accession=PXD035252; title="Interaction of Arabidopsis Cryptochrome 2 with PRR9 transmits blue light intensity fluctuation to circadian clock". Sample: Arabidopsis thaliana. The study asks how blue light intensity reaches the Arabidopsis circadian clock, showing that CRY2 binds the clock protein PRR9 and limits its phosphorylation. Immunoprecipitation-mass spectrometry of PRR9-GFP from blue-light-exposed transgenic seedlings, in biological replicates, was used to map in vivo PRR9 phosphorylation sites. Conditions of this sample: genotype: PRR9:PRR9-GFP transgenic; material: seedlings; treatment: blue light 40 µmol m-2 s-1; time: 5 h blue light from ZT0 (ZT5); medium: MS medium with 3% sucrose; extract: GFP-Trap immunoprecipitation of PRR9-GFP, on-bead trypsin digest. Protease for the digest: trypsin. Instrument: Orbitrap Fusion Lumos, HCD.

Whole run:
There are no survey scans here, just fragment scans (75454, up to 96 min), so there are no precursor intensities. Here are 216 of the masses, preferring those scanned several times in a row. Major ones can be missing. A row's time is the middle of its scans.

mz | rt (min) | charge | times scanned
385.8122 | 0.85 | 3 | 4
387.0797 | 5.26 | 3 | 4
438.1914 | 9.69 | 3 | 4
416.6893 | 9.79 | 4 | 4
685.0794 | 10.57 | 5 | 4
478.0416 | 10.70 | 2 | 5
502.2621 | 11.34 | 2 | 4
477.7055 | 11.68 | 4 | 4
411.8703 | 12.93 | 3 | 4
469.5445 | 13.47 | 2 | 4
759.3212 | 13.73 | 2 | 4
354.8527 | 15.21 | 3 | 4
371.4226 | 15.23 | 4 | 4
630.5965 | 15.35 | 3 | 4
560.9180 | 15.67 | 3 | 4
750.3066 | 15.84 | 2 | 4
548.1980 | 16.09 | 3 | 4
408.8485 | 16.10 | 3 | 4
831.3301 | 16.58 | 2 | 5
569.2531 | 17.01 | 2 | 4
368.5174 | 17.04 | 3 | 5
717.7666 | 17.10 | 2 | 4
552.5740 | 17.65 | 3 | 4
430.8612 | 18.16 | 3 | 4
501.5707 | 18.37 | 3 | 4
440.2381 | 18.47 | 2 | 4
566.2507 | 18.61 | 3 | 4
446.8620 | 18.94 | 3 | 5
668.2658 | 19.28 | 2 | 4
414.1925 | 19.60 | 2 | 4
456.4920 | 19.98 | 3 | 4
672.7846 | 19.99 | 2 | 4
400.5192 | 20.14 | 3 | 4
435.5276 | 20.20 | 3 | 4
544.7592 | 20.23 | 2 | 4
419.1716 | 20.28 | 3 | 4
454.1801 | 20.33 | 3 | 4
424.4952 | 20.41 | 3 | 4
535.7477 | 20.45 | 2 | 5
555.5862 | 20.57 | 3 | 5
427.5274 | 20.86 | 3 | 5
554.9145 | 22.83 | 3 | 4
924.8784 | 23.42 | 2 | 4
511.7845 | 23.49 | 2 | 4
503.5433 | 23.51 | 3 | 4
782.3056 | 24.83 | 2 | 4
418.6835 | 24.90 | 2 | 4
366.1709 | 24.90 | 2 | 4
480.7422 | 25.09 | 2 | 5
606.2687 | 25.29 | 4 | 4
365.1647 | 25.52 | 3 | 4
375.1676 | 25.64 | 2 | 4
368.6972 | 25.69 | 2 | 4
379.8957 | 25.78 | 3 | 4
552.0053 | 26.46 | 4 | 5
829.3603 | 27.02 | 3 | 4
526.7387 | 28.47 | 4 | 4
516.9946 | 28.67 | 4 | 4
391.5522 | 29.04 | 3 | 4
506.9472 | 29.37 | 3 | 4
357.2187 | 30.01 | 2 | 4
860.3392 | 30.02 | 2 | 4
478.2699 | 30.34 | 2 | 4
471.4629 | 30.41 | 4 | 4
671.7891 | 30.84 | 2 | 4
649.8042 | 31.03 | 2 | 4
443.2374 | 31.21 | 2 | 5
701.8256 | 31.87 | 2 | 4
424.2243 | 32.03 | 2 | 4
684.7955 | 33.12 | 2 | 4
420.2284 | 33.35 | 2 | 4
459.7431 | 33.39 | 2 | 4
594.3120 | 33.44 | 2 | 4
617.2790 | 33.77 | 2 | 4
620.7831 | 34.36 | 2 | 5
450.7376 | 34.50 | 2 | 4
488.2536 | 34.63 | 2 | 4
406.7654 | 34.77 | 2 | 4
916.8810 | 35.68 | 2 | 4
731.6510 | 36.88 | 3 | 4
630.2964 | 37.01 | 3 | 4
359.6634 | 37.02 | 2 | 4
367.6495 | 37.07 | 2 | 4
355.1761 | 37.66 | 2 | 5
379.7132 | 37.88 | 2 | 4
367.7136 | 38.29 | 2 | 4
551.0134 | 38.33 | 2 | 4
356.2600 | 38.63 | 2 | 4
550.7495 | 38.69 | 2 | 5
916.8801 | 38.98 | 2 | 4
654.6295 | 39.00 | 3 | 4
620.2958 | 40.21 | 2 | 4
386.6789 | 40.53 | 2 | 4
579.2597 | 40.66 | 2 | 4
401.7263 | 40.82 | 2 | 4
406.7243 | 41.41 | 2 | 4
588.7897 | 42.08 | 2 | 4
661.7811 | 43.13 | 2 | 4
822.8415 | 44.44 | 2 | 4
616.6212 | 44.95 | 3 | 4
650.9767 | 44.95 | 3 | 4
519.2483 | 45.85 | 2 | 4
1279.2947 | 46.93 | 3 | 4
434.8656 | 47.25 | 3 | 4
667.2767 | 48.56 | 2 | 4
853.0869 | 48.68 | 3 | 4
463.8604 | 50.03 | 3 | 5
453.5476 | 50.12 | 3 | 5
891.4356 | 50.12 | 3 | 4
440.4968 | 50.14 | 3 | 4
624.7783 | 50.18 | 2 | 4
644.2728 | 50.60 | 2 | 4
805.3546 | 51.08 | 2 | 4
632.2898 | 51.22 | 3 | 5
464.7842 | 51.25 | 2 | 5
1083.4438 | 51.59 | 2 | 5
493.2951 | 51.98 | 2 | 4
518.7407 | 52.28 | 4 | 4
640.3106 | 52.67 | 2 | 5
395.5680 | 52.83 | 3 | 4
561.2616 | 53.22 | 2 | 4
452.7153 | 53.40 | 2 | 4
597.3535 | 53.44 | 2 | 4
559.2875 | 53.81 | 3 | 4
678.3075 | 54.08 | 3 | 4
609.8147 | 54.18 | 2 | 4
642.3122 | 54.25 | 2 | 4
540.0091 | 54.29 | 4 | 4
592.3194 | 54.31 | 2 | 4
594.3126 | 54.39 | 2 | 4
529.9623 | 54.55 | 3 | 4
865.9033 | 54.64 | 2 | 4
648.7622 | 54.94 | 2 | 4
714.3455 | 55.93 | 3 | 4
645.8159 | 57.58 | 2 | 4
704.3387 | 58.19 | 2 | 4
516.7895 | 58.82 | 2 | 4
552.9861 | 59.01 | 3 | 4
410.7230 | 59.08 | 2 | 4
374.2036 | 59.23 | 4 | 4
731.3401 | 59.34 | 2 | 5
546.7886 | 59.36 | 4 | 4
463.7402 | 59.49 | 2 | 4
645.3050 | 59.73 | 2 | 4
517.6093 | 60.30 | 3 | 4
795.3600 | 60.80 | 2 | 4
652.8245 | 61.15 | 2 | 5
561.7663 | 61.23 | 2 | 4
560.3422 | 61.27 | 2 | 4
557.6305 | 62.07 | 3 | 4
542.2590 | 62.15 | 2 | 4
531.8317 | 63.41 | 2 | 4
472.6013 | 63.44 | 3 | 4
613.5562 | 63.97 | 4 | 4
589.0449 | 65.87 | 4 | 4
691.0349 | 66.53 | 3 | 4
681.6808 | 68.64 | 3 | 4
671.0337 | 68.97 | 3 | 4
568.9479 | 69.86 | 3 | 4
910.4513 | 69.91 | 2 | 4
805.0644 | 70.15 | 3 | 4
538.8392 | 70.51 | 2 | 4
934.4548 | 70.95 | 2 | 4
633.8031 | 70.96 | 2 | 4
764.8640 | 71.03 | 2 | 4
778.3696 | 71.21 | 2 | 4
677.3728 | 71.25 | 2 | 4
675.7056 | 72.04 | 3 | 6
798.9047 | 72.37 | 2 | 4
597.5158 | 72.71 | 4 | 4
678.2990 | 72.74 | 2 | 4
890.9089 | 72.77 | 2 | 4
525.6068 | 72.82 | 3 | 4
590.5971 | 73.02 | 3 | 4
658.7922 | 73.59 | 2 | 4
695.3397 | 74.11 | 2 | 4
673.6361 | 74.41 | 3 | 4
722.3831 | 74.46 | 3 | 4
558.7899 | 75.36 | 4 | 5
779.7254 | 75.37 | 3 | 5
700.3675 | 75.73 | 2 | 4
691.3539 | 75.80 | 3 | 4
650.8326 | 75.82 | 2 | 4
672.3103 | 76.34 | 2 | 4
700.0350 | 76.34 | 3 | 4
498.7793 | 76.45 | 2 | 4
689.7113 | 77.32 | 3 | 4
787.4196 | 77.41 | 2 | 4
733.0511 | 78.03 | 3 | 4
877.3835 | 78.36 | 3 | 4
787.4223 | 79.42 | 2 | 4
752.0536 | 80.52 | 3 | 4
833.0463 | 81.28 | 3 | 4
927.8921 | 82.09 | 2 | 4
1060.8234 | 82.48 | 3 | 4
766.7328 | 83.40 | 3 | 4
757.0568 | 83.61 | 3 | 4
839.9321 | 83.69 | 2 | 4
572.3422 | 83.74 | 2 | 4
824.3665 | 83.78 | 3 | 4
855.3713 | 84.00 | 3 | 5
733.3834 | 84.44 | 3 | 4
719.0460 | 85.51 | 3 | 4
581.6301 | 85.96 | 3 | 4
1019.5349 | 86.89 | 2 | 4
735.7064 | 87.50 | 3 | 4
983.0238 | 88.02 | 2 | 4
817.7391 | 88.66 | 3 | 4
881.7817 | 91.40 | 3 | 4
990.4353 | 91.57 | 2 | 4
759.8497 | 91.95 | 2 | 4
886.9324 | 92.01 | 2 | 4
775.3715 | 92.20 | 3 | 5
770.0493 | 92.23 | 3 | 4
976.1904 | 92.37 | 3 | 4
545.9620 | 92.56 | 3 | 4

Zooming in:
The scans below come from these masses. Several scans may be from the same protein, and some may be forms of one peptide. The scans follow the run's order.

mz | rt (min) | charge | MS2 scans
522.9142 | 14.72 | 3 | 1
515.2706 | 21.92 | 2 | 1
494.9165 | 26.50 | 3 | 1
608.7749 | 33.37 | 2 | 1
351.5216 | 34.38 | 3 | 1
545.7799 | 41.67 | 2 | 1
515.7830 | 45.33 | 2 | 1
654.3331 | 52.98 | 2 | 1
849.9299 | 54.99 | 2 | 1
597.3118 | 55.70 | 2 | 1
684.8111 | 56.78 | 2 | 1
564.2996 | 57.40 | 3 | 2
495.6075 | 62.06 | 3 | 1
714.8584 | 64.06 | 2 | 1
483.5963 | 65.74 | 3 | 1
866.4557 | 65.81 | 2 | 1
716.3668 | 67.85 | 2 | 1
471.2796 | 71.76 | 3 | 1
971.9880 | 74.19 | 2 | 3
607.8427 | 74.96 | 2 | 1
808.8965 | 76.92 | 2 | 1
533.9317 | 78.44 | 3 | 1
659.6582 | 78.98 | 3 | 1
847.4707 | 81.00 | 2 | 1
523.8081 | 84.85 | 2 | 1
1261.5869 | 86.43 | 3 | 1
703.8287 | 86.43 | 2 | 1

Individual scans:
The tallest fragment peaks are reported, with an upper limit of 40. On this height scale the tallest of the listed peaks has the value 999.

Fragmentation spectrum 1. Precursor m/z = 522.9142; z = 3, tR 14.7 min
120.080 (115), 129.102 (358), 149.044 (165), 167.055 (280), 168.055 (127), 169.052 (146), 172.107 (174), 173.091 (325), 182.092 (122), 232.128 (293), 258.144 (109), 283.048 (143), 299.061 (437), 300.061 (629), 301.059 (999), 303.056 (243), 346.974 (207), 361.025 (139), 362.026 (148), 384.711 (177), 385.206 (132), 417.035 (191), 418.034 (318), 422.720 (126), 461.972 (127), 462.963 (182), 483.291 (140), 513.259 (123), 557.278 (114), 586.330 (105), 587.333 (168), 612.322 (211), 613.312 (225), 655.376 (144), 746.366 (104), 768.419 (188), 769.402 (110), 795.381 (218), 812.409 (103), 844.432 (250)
Match: KSSSNASFAESTGHR via the M+1 peak, probability 0.60
Source protein: Kinesin-like protein KIN-14A (KIN14A, Q9LX99), if the peptide is right
Assignments: 120.080 (imm(F)), 557.278 (y5)

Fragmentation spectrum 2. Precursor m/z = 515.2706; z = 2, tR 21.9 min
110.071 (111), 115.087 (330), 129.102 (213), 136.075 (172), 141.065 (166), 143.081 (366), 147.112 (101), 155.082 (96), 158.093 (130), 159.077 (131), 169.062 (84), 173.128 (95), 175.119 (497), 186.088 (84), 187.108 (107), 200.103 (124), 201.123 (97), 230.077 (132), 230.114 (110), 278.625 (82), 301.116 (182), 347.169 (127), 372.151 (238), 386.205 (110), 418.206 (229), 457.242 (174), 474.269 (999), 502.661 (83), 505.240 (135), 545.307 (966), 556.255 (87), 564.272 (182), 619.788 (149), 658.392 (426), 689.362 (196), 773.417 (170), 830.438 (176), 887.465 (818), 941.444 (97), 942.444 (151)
Match: AAGGDIAPTTR, probability 0.99
Source protein: bZIP transcription factor 29 (BZIP29, Q8H1F0)
Assignments: 474.269 (y4), 545.307 (y5), 887.465 (y9), 175.119 (y1), 658.392 (y6), 143.081 (b2), 115.087 (a2), 372.151 (b5), 301.116 (int AGGD), 830.438 (y8), 457.242 (y4-NH3), 773.417 (y7), 230.077 (int GGD), 158.093 (y1-NH3), 200.103 (b3), 186.088 (int AGG)

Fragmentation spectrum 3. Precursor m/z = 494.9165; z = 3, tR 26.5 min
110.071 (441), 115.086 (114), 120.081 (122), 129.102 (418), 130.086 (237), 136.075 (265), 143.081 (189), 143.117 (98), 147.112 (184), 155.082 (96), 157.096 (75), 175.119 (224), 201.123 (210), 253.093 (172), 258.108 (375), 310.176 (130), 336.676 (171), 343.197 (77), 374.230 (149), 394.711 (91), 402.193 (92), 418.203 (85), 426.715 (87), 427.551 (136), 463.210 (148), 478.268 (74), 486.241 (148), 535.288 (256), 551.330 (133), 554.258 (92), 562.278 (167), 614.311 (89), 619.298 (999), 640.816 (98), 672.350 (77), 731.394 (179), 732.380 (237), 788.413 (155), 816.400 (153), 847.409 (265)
Match: TTHDVIGSHGPAYK, probability 0.99
Source protein: Cleavage and polyadenylation specificity factor subunit 2 (CPSF100, Q9LKF9)
Assignments: 110.071 (imm(H)), 129.102 (y1-H2O), 136.075 (imm(Y)), 535.288 (y5), 130.086 (y1-NH3), 147.112 (y1), 336.676 (y6²⁺), 816.400 (y8), 427.551 (y12³⁺), 310.176 (y2), 640.816 (y12²⁺), 554.258 (b5), 672.350 (y6), 478.268 (y4)

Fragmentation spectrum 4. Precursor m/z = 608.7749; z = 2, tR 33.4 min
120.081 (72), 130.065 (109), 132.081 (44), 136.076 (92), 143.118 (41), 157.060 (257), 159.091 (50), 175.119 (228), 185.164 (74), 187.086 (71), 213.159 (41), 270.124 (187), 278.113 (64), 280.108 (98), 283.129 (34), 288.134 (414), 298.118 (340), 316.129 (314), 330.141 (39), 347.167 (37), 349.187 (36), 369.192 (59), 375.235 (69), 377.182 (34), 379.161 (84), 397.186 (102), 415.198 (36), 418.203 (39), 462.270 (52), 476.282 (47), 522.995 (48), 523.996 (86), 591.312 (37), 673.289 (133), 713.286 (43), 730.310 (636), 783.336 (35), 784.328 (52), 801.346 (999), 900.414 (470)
Match: unassigned

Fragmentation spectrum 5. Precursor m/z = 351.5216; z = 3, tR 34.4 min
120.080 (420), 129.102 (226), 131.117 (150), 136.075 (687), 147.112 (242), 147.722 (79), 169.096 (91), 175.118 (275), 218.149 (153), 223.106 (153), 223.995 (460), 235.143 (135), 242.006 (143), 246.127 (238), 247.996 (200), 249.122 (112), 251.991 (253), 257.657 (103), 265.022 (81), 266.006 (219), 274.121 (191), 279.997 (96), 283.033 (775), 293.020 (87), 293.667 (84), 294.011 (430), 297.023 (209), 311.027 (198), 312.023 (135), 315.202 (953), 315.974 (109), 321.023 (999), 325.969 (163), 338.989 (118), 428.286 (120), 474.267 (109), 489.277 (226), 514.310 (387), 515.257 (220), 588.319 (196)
Match: YVFEPNKR, probability 0.75
Source protein: Trifunctional UDP-glucose 4,6-dehydratase/UDP-4-keto-6-deoxy-D-glucose 3,5-epimerase/UDP-4-keto-L-rhamnose-reductase RHM2 (RHM2, Q9LPG6) (or a close relative), if the peptide is right
Assignments: 136.075 (imm(Y)), 120.080 (imm(F)), 514.310 (y4), 175.118 (y1), 235.143 (a2), 257.657 (y4²⁺)

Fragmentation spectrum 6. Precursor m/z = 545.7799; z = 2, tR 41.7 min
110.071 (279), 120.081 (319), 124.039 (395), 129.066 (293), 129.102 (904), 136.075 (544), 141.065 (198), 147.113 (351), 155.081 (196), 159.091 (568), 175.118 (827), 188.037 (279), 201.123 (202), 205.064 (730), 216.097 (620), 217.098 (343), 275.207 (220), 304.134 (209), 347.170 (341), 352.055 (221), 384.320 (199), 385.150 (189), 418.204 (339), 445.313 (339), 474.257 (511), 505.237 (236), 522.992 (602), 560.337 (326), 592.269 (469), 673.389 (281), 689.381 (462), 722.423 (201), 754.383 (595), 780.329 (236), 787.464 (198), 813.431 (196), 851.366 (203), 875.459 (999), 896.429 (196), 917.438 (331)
Match: TNWEDGLKK, probability 0.99
Source protein: Trifunctional UDP-glucose 4,6-dehydratase/UDP-4-keto-6-deoxy-D-glucose 3,5-epimerase/UDP-4-keto-L-rhamnose-reductase RHM2 (RHM2, Q9LPG6)
Assignments: 875.459 (y7), 129.102 (y1-H2O), 216.097 (b2), 159.091 (imm(W)), 689.381 (y6), 147.113 (y1), 445.313 (y4), 560.337 (y5), 275.207 (y2), 385.150 (b3-NH3)

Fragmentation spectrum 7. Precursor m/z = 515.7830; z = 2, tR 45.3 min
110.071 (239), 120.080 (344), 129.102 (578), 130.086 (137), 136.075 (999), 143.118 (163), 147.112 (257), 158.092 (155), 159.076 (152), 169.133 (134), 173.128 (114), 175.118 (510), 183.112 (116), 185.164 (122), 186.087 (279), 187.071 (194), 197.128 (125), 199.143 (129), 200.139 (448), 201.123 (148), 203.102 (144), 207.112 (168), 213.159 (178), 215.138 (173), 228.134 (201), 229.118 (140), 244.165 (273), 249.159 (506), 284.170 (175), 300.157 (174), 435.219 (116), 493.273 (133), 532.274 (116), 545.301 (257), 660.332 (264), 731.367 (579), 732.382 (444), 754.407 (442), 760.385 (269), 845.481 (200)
Match: YIVELEHK, probability 0.90
Source protein: bZIP transcription factor 29 (BZIP29, Q8H1F0)
Assignments: 136.075 (imm(Y)), 129.102 (y1-H2O), 249.159 (a2), 754.407 (y6), 147.112 (y1), 110.071 (imm(H)), 284.170 (y2), 130.086 (y1-NH3)

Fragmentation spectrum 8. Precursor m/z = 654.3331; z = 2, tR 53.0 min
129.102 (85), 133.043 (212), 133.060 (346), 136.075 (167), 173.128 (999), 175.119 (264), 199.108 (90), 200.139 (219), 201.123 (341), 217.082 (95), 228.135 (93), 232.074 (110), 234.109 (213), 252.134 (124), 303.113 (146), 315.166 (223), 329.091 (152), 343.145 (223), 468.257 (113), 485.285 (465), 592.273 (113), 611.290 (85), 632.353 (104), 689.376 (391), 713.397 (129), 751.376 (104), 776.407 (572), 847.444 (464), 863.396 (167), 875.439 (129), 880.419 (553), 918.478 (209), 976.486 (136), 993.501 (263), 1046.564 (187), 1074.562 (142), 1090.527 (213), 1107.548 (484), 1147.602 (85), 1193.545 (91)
Match: SLNIERPTYTN, probability 0.99
Source protein: Tubulin alpha-6 chain (TUBA6, P29511)
Assignments: 173.128 (a2), 880.419 (y7), 1107.548 (y9), 133.060 (y1), 201.123 (b2), 993.501 (y8), 315.166 (b3), 200.139 (int LN-CO), 234.109 (y2), 1090.527 (y9-NH3), 1046.564 (a9), 863.396 (y7-NH3), 136.075 (imm(Y)), 1074.562 (b9), 976.486 (y8-NH3), 713.397 (b6), 751.376 (y6), 217.082 (y2-NH3), 228.135 (int LN), 199.108 (int PT)

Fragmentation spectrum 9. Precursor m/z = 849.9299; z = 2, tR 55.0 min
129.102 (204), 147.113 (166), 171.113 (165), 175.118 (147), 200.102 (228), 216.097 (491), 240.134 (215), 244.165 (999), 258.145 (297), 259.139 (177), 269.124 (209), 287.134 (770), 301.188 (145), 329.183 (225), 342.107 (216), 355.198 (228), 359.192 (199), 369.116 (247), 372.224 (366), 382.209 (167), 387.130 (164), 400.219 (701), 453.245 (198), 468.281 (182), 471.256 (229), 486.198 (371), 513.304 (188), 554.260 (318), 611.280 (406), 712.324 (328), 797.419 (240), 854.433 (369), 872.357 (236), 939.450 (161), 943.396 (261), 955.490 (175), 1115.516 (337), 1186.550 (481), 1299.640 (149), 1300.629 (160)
Match: ISGAALAC[Carbamidomethyl]TGPNNIDPK, probability 0.99
Source protein: UMP kinase (At3g10030, Q94JR1)
Assignments: 244.165 (y2), 287.134 (int SGAA), 400.219 (b5), 216.097 (int SGA), 1186.550 (y11), 854.433 (y8), 372.224 (a5), 1115.516 (y10), 554.260 (int PNNID), 258.145 (b3), 797.419 (y7), 200.102 (int GAA), 329.183 (b4), 240.134 (b3-H2O), 269.124 (int GPN), 129.102 (y1-H2O), 359.192 (y3), 513.304 (b6), 955.490 (y9), 382.209 (b5-H2O), 147.113 (y1), 1299.640 (y12), 301.188 (a4)

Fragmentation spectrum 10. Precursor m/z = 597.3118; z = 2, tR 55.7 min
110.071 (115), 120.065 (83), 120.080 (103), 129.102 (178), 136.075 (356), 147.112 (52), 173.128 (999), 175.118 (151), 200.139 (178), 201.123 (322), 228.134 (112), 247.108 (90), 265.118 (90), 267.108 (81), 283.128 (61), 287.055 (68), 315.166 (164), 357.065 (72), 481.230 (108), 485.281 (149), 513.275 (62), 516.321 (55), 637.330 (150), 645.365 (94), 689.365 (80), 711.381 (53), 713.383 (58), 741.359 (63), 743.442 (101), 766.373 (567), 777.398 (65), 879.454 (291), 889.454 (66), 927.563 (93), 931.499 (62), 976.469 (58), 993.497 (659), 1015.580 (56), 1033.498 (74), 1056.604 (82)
Compared with scan 8, the neutral mass is about 114.04 Da lighter. The peaks in common include that scan's b2, b3 and b6. Shifted by that mass: scan 8's y2 to 120.065 (y1 here), y6 to 637.330 (y5 here), y7 to 766.373 (y6 here), y8 to 879.454 (y7 here), y9 to 993.497 (y8 here).
Match: SLNIERPTYT, probability 0.99
Source protein: Tubulin alpha-6 chain (TUBA6, P29511)
Assignments: 173.128 (a2), 993.497 (y8), 766.373 (y6), 136.075 (imm(Y)), 201.123 (b2), 879.454 (y7), 200.139 (int LN-CO), 315.166 (b3), 637.330 (y5), 228.134 (int LN), 481.230 (y4), 265.118 (y2-H2O), 120.065 (y1), 513.275 (int NIER), 283.128 (y2), 976.469 (y8-NH3), 713.383 (b6)

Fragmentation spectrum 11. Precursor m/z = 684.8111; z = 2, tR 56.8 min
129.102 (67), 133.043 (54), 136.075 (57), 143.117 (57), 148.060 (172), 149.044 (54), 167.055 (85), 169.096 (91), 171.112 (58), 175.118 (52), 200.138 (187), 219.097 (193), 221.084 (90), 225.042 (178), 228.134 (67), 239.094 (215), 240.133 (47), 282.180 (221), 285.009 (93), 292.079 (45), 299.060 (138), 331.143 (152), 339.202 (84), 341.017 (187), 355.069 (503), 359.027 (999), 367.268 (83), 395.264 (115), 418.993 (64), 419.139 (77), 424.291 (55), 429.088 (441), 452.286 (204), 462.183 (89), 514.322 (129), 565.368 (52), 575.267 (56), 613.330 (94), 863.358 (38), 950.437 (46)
Match: AVC[Carbamidomethyl]MISNSTSVAE, probability 0.90
Source protein: Tubulin alpha-6 chain (TUBA6, P29511) (or a close relative)
Assignments: 219.097 (y2), 148.060 (y1), 331.143 (b3), 462.183 (b4), 171.112 (b2), 143.117 (a2), 575.267 (b5), 133.043 (imm(C(cam)))

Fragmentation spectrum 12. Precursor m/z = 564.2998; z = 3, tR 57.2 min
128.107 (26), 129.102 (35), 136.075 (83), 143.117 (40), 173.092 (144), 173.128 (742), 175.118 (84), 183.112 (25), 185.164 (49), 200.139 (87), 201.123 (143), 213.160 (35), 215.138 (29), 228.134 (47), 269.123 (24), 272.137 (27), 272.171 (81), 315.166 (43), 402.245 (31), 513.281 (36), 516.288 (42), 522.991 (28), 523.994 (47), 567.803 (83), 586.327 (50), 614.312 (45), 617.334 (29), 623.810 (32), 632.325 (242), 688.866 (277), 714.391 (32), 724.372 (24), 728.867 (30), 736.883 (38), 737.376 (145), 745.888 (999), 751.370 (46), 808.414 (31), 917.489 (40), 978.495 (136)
Compared with scan 8, the neutral mass is about 383.23 Da heavier. The peaks in common include that scan's b2 and b3. Moved by the same mass: that scan's y1 to 516.288 (y4 here), y2 to 617.334 (y5 here).
Match: SLNIERPTYTNLNR, probability 0.99
Source protein: Tubulin alpha-6 chain (TUBA6, P29511)
Assignments: 745.888 (y12²⁺), 173.128 (a2), 688.866 (y11²⁺), 632.325 (y10²⁺), 737.376 (y12-NH3²⁺), 201.123 (b2), 978.495 (y8), 200.139 (int LN-CO), 175.118 (y1), 567.803 (y9²⁺), 136.075 (imm(Y)), 228.134 (int LN), 315.166 (b3), 516.288 (y4), 736.883 (y12-H2O²⁺), 623.810 (y10-NH3²⁺), 402.245 (y3), 617.334 (y5), 272.137 (y2-NH3), 183.112 (b2-H2O)

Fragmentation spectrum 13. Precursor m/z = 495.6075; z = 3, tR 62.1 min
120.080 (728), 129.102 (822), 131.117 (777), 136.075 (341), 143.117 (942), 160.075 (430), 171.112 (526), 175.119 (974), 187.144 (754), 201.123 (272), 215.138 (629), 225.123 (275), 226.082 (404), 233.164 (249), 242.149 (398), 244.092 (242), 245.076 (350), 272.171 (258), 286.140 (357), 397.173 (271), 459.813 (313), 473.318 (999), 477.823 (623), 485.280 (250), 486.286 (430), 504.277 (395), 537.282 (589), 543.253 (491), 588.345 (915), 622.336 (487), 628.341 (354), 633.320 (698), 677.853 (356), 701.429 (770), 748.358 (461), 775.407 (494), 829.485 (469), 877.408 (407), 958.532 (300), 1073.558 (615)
Match: LQGIDEQLDGLKR, probability 0.99
Source protein: Disease resistance protein RPH8A (RPH8A, P59584) (or a close relative)
Assignments: 473.318 (y4), 175.119 (y1), 588.345 (y5), 701.429 (y6), 1073.558 (y9), 537.282 (y9²⁺), 622.336 (y11²⁺), 829.485 (y7), 242.149 (b2), 286.140 (int GID), 677.853 (y12-NH3²⁺), 958.532 (y8), 225.123 (b2-NH3)

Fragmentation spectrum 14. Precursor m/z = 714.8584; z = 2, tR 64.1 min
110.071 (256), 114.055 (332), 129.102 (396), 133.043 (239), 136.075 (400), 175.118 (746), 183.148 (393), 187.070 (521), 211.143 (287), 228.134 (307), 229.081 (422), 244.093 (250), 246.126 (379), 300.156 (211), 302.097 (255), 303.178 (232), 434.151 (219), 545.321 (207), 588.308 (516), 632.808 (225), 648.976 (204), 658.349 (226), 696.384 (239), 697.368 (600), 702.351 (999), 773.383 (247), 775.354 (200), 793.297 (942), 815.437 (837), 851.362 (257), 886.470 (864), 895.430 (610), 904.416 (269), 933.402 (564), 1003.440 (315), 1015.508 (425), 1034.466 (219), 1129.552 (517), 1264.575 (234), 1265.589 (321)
Match: DALNEALNGEVQR, probability 0.99
Source protein: bZIP transcription factor 29 (BZIP29, Q8H1F0)
Assignments: 702.351 (y6), 886.470 (y8), 815.437 (y7), 175.118 (y1), 187.070 (b2), 1129.552 (y10), 588.308 (y5), 1015.508 (y9), 303.178 (y2), 300.156 (b3)

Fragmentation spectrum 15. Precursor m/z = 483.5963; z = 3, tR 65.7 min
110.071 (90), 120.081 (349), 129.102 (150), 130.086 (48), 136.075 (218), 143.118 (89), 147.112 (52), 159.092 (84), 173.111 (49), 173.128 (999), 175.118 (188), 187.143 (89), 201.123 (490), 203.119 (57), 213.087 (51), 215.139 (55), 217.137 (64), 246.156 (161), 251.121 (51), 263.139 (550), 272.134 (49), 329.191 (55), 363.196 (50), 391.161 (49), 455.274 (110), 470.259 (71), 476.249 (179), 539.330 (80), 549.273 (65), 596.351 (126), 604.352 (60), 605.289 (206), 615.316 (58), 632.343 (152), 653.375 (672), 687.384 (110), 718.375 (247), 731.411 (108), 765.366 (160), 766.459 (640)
Match: KLDQFVLETEAR, probability 0.99
Source protein: Kinesin-like protein KIN-14A (KIN14A, Q9LX99)
Assignments: 120.081 (imm(F)), 718.375 (y6), 605.289 (y5), 175.118 (y1), 476.249 (y4), 246.156 (y2), 632.343 (b5), 731.411 (b6), 604.352 (a5), 615.316 (b5-NH3), 391.161 (int DQF)
Probable second peptide in the scan: SILGGPLGPR (2+), giving 201.123 (b2), 329.191 (y3), 539.330 (y5), 596.351 (y6), 653.375 (y7), 766.459 (y8)

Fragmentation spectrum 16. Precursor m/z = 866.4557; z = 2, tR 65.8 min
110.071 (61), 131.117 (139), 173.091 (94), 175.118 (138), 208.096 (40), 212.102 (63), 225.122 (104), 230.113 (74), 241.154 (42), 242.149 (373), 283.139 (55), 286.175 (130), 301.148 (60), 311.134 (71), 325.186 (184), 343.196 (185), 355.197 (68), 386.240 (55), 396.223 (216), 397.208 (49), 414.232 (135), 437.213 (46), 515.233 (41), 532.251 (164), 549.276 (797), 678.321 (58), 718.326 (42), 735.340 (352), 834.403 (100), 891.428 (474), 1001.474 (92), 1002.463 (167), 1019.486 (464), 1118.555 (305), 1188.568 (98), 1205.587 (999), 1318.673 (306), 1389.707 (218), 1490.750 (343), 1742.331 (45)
Match: LQTAISVQGVGEPYNR, probability 0.99
Source protein: UMP kinase (At3g10030, Q94JR1)
Assignments: 1205.587 (y11), 549.276 (y4), 891.428 (y8), 1019.486 (y9), 242.149 (b2), 735.340 (y6), 1490.750 (y14), 1318.673 (y12), 1118.555 (y10), 1389.707 (y13), 396.223 (b4-H2O), 343.196 (b3), 325.186 (b3-H2O), 1002.463 (y9-NH3), 532.251 (y4-NH3), 175.118 (y1), 414.232 (b4), 286.175 (int TAI), 225.122 (b2-NH3), 834.403 (y7), 1188.568 (y11-NH3), 173.091 (int TA), 1001.474 (y9-H2O), 230.113 (int QT), 212.102 (int QT-H2O), 301.148 (int QTA), 678.321 (y5), 283.139 (int QTA-H2O), 386.240 (a4), 397.208 (b4-NH3), 437.213 (y8-H2O²⁺)

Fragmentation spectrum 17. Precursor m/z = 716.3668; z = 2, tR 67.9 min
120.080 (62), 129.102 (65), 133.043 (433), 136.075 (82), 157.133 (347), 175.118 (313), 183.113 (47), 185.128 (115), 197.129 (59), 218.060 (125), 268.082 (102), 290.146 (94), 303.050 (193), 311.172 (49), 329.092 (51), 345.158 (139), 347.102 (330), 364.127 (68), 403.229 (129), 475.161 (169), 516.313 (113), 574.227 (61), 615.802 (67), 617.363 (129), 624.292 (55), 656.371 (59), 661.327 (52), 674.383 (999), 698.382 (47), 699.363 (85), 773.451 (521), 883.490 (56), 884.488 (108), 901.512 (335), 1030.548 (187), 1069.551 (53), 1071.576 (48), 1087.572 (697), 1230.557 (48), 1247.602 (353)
Match: ALC[Carbamidomethyl]GEQVGTLIDR, probability 0.99
Source protein: UMP kinase (At3g10030, Q94JR1)
Assignments: 674.383 (y6), 1087.572 (y10), 773.451 (y7), 133.043 (imm(C(cam))), 1247.602 (y11), 157.133 (a2), 901.512 (y8), 347.102 (int C[Carbamidomethyl]GE), 175.118 (y1), 1030.548 (y9), 475.161 (int C[Carbamidomethyl]GEQ), 345.158 (b3), 403.229 (y3), 617.363 (y5), 218.060 (int C[Carbamidomethyl]G), 185.128 (b2), 516.313 (y4), 884.488 (y8-NH3), 290.146 (y2), 656.371 (y6-H2O), 883.490 (y8-H2O), 329.092 (int C[Carbamidomethyl]GE-H2O)

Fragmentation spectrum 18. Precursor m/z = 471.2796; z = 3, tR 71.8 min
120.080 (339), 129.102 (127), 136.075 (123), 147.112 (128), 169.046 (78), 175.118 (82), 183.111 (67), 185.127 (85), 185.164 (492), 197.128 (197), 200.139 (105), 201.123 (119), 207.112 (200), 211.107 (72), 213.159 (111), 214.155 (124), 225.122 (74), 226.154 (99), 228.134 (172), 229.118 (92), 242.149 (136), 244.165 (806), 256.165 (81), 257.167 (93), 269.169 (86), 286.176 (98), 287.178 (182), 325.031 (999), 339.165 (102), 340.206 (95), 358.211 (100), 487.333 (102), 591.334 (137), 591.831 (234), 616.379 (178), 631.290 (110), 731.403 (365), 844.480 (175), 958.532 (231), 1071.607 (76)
Match: VIQLNIDEAIRK, probability 0.99
Source protein: Mitogen-activated protein kinase kinase 2 (MKK2, Q9S7U9)
Assignments: 185.164 (a2), 731.403 (y6), 591.831 (y10-NH3²⁺), 958.532 (y8), 616.379 (y5), 844.480 (y7), 591.334 (y10-H2O²⁺), 147.112 (y1), 129.102 (y1-H2O), 213.159 (b2), 200.139 (y3-NH3²⁺), 487.333 (y4), 1071.607 (y9)

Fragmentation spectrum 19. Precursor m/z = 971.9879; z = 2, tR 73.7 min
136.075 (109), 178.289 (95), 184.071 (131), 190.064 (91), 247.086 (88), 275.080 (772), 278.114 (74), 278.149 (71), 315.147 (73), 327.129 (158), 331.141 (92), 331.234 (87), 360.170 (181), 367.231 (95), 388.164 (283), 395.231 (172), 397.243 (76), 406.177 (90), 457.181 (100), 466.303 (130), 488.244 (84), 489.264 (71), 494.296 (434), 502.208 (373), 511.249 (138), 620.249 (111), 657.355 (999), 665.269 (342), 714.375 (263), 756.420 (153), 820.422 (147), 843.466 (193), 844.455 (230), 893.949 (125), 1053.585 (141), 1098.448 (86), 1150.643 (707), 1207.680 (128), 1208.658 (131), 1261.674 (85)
Match: [Carbamidomethyl]-C[Carbamidomethyl]GINYQPPTVVPGGDLAK, probability 0.75
Source protein: Tubulin alpha-6 chain (TUBA6, P29511) (or a close relative), if the peptide is right
Assignments: 657.355 (y7), 275.080 (b2), 1150.643 (y12), 494.296 (int PPTVV), 502.208 (b4), 665.269 (b5), 388.164 (b3), 360.170 (a3), 327.129 (int PGGD), 756.420 (y8), 1053.585 (y11), 511.249 (int PGGDLA), 136.075 (imm(Y)), 190.064 (a1), 247.086 (a2), 331.234 (y3), 1261.674 (y13-NH3), 397.243 (int PTVV), 278.114 (int NY)

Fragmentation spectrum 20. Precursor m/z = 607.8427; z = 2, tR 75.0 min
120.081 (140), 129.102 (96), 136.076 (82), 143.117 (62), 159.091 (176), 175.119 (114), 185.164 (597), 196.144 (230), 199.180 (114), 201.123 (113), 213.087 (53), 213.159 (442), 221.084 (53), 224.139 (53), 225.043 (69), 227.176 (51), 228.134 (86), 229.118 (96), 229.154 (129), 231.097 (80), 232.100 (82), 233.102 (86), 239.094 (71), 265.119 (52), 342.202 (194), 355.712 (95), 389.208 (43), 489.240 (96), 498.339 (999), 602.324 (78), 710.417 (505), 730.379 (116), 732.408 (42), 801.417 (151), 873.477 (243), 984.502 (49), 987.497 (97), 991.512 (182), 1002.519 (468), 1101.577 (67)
Match: IVEYPDPILR, probability 0.99
Source protein: Peptide deformylase 1B, chloroplastic/mitochondrial (PDF1B, Q9FUZ2)
Assignments: 498.339 (y4), 185.164 (a2), 710.417 (y6), 1002.519 (y8), 213.159 (b2), 873.477 (y7), 342.202 (b3), 199.180 (int IL-CO), 175.119 (y1), 201.123 (int VE-CO), 229.118 (int VE), 355.712 (y6²⁺), 136.076 (imm(Y)), 213.087 (int PD), 227.176 (int IL), 984.502 (y8-H2O)
Probable second peptide in the scan: LNWAQLGAGER (2+), giving 228.134 (b2), 489.240 (y5), 602.324 (y6), 730.379 (y7), 801.417 (y8), 987.497 (y9)

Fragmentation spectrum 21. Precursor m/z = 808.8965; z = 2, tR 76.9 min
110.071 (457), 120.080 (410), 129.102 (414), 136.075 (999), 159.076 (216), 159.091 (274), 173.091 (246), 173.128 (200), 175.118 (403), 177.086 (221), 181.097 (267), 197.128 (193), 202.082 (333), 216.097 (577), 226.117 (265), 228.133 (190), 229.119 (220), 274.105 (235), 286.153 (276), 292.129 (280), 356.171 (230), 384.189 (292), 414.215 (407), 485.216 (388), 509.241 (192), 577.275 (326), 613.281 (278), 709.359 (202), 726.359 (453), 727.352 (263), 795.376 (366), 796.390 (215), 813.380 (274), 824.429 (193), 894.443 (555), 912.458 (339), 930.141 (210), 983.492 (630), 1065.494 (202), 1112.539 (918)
Match: AFHEQLSVAEITNSA, probability 0.99
Source protein: Tubulin alpha-6 chain (TUBA6, P29511) (or a close relative)
Assignments: 1112.539 (b10), 983.492 (b9), 216.097 (int TN), 894.443 (b8-H2O), 110.071 (imm(H)), 726.359 (b6), 120.080 (imm(F)), 485.216 (b4), 795.376 (b7-H2O), 912.458 (b8), 202.082 (int NS), 613.281 (b5), 813.380 (b7), 274.105 (y3-NH3), 356.171 (b3), 177.086 (y2), 159.076 (y2-H2O)

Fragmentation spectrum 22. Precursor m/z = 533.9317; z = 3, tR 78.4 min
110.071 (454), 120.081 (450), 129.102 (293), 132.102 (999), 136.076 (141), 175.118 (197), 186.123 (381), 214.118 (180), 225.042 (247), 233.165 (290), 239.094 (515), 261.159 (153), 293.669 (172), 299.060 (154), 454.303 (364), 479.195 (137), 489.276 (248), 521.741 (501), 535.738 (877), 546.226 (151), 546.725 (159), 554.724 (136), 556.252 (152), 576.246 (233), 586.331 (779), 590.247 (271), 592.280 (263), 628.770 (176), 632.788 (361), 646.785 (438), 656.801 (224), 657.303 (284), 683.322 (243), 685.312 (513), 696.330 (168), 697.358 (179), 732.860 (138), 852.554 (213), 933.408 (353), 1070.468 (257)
Match: IFQHEYDHLEGVL, probability 0.99
Source protein: Peptide deformylase 1B, chloroplastic/mitochondrial (PDF1B, Q9FUZ2)
Assignments: 132.102 (y1), 535.738 (b8²⁺), 685.312 (b11²⁺), 110.071 (imm(H)), 120.081 (imm(F)), 933.408 (b7), 233.165 (a2), 657.303 (b10²⁺ iso1), 592.280 (b9²⁺), 1070.468 (b8), 656.801 (b10²⁺), 261.159 (b2), 136.076 (imm(Y))

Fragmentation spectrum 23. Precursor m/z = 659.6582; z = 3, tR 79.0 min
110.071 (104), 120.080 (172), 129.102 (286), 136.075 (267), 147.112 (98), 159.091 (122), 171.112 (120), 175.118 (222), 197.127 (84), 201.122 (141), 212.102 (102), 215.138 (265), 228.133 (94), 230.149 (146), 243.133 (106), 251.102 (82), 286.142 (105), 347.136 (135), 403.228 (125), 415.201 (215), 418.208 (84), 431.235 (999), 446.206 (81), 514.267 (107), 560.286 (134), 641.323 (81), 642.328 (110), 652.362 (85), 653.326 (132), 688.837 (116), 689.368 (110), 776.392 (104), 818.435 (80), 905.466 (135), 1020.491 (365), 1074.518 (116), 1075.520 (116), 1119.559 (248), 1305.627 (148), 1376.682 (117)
Match: LGDSEVAWVDSEVGKTER, probability 0.99
Source protein: Cleavage and polyadenylation specificity factor subunit 2 (CPSF100, Q9LKF9)
Assignments: 1020.491 (y9), 1119.559 (y10), 175.118 (y1), 1305.627 (y11), 905.466 (y8), 560.286 (y10²⁺), 653.326 (y11²⁺), 159.091 (imm(W)), 171.112 (b2), 1376.682 (y12), 688.837 (y12²⁺), 286.142 (b3), 818.435 (y7)

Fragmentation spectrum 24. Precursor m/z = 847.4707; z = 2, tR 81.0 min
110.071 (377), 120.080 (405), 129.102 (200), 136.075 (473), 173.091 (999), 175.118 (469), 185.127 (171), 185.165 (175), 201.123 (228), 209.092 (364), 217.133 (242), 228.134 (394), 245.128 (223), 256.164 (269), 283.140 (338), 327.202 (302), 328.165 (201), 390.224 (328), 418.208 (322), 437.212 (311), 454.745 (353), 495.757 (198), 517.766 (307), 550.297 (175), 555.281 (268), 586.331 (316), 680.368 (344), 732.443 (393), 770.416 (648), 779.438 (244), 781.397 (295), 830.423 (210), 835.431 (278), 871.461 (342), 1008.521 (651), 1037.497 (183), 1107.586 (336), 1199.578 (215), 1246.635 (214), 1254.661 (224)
Match: ALAALFVHTPAGELQR, probability 0.99
Source protein: Kinesin-like protein KIN-14A (KIN14A, Q9LX99)
Assignments: 1008.521 (y9), 770.416 (y7), 175.118 (y1), 120.080 (imm(F)), 110.071 (imm(H)), 871.461 (y8), 1107.586 (y10), 327.202 (b4), 256.164 (b3), 1254.661 (y11), 495.757 (y9-H2O²⁺), 185.127 (b2)

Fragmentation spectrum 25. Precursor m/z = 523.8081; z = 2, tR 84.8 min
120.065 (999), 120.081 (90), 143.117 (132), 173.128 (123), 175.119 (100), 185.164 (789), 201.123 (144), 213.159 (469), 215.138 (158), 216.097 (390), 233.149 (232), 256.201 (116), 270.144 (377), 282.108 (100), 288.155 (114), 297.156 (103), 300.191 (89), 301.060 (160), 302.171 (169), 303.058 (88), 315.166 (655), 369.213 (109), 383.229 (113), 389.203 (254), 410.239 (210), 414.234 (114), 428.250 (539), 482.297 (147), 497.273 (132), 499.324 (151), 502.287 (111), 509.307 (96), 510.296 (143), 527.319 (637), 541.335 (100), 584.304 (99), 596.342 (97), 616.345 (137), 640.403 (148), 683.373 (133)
Match: LVSQVISSLT, probability 0.99
Source protein: Tubulin alpha-6 chain (TUBA6, P29511) (or a close relative)
Assignments: 120.065 (y1), 185.164 (a2), 315.166 (int VSQ), 527.319 (b5), 428.250 (b4), 213.159 (b2), 216.097 (int SQ), 270.144 (int ISS-H2O), 389.203 (y4-H2O), 233.149 (y2), 410.239 (b4-H2O), 302.171 (y3-H2O), 215.138 (y2-H2O), 499.324 (a5), 640.403 (b6), 201.123 (int IS), 510.296 (b5-NH3), 173.128 (int IS-CO), 288.155 (int ISS), 414.234 (int VSQV), 502.287 (y5-H2O), 297.156 (int VSQ-H2O), 509.307 (b5-H2O), 300.191 (b3)

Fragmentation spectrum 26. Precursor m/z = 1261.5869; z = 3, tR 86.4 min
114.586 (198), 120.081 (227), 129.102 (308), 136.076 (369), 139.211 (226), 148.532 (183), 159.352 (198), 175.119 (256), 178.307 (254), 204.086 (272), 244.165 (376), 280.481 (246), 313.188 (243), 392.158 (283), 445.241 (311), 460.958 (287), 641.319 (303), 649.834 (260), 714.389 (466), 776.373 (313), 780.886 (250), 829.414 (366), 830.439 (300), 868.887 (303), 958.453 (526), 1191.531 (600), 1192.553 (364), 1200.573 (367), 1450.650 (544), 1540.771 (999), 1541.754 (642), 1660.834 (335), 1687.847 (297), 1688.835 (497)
Match: ARPLFEDEGPSVIEFPGDC[Carbamidomethyl]TIC[Carbamidomethyl]VNTSDDTLSNPK via the M+2 peak, probability 0.90
Source protein: Kinesin-like protein KIN-14A (KIN14A, Q9LX99)
Assignments: 1540.771 (b14), 1191.531 (y11), 1450.650 (y13), 958.453 (b8), 714.389 (b6), 244.165 (y2), 829.414 (b7), 445.241 (y4), 129.102 (y1-H2O), 641.319 (b12-NH3²⁺), 1687.847 (b15), 649.834 (b12²⁺), 120.081 (imm(F))

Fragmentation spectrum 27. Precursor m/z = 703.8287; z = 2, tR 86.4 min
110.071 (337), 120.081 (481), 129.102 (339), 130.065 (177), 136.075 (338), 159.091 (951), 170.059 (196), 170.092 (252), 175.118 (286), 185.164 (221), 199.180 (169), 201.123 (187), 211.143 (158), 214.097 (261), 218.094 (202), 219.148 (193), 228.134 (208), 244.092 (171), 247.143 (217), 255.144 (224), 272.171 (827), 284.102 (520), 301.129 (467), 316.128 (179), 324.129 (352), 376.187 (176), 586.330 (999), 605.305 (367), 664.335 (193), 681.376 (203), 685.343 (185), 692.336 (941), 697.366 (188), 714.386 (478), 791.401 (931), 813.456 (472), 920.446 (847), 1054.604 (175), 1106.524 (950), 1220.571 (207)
Match: WNWEVSGFEPR, probability 0.99
Source protein: Kinesin-like protein KIN-14A (KIN14A, Q9LX99)
Assignments: 159.091 (imm(W)), 1106.524 (y9), 692.336 (y6), 791.401 (y7), 920.446 (y8), 272.171 (y2), 284.102 (b2-NH3), 120.081 (imm(F)), 301.129 (b2), 605.305 (y5), 175.118 (y1), 255.144 (y2-NH3), 1220.571 (y10), 316.128 (int WE)

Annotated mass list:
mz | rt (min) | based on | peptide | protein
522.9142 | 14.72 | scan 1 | KSSSNASFAESTGHR via the M+1 peak (uncertain) | KIN14A, if the peptide is right
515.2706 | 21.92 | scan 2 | AAGGDIAPTTR | BZIP29
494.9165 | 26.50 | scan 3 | TTHDVIGSHGPAYK | CPSF100
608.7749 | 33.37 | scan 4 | unlabelled | -
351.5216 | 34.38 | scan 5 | YVFEPNKR (uncertain) | RHM2 (or a close relative), if the peptide is right
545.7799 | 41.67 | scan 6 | TNWEDGLKK | RHM2
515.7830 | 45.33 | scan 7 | YIVELEHK | BZIP29
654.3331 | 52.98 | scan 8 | SLNIERPTYTN | TUBA6
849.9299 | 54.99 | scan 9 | ISGAALAC[Carbamidomethyl]TGPNNIDPK | UMP kinase (Q94JR1)
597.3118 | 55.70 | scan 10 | SLNIERPTYT | TUBA6
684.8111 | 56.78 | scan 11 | AVC[Carbamidomethyl]MISNSTSVAE | TUBA6 (or a close relative)
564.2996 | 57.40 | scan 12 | SLNIERPTYTNLNR | TUBA6
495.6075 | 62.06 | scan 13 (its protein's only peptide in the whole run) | LQGIDEQLDGLKR | RPH8A (or a close relative) (rests on one peptide)
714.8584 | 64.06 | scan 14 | DALNEALNGEVQR | BZIP29
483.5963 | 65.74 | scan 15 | KLDQFVLETEAR | KIN14A
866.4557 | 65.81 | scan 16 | LQTAISVQGVGEPYNR | UMP kinase (Q94JR1)
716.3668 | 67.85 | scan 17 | ALC[Carbamidomethyl]GEQVGTLIDR | UMP kinase (Q94JR1)
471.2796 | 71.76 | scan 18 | VIQLNIDEAIRK | MKK2
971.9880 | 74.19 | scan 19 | [Carbamidomethyl]-C[Carbamidomethyl]GINYQPPTVVPGGDLAK (uncertain) | TUBA6 (or a close relative), if the peptide is right
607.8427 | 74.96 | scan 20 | IVEYPDPILR | PDF1B
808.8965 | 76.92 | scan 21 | AFHEQLSVAEITNSA | TUBA6 (or a close relative)
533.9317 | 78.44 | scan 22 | IFQHEYDHLEGVL | PDF1B
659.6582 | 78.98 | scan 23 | LGDSEVAWVDSEVGKTER | CPSF100
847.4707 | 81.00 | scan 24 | ALAALFVHTPAGELQR | KIN14A
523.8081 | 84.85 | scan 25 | LVSQVISSLT | TUBA6 (or a close relative)
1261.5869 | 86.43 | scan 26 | ARPLFEDEGPSVIEFPGDC[Carbamidomethyl]TIC[Carbamidomethyl]VNTSDDTLSNPK via the M+2 peak | KIN14A
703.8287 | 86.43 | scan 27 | WNWEVSGFEPR | KIN14A

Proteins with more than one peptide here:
- Scans 2, 7 and 14: 3 peptides of bZIP transcription factor 29 (BZIP29, Q8H1F0). These scans cover residues 305-315, 418-425 and 472-484 of its 547 residues.
- Scans 3 and 23: 2 peptides of Cleavage and polyadenylation specificity factor subunit 2 (CPSF100, Q9LKF9). These scans cover residues 436-449 and 625-642 of its 739 residues.
- Scans 8, 10, 11, 12, 21 and 25: 6 peptides of Tubulin alpha-6 chain (TUBA6, P29511). These scans cover residues 216-239, 281-295 and 374-386 of its 450 residues. 3 of the peptides could also come from a close relative. Scan 19 may belong here too.
- Scans 9, 16 and 17: 3 peptides of UMP kinase (At3g10030, Q94JR1). These scans cover residues 309-325, 398-413 and 524-536 of its 542 residues.
- Scans 15, 24, 26 and 27: 4 peptides of Kinesin-like protein KIN-14A (KIN14A, Q9LX99). These scans cover residues 11-21, 110-121, 149-182 and 909-924 of its 1273 residues. Scan 1 may belong here too.
- Scans 20 and 22: 2 peptides of Peptide deformylase 1B, chloroplastic/mitochondrial (PDF1B, Q9FUZ2). These scans cover residues 83-92 and 210-222 of its 273 residues.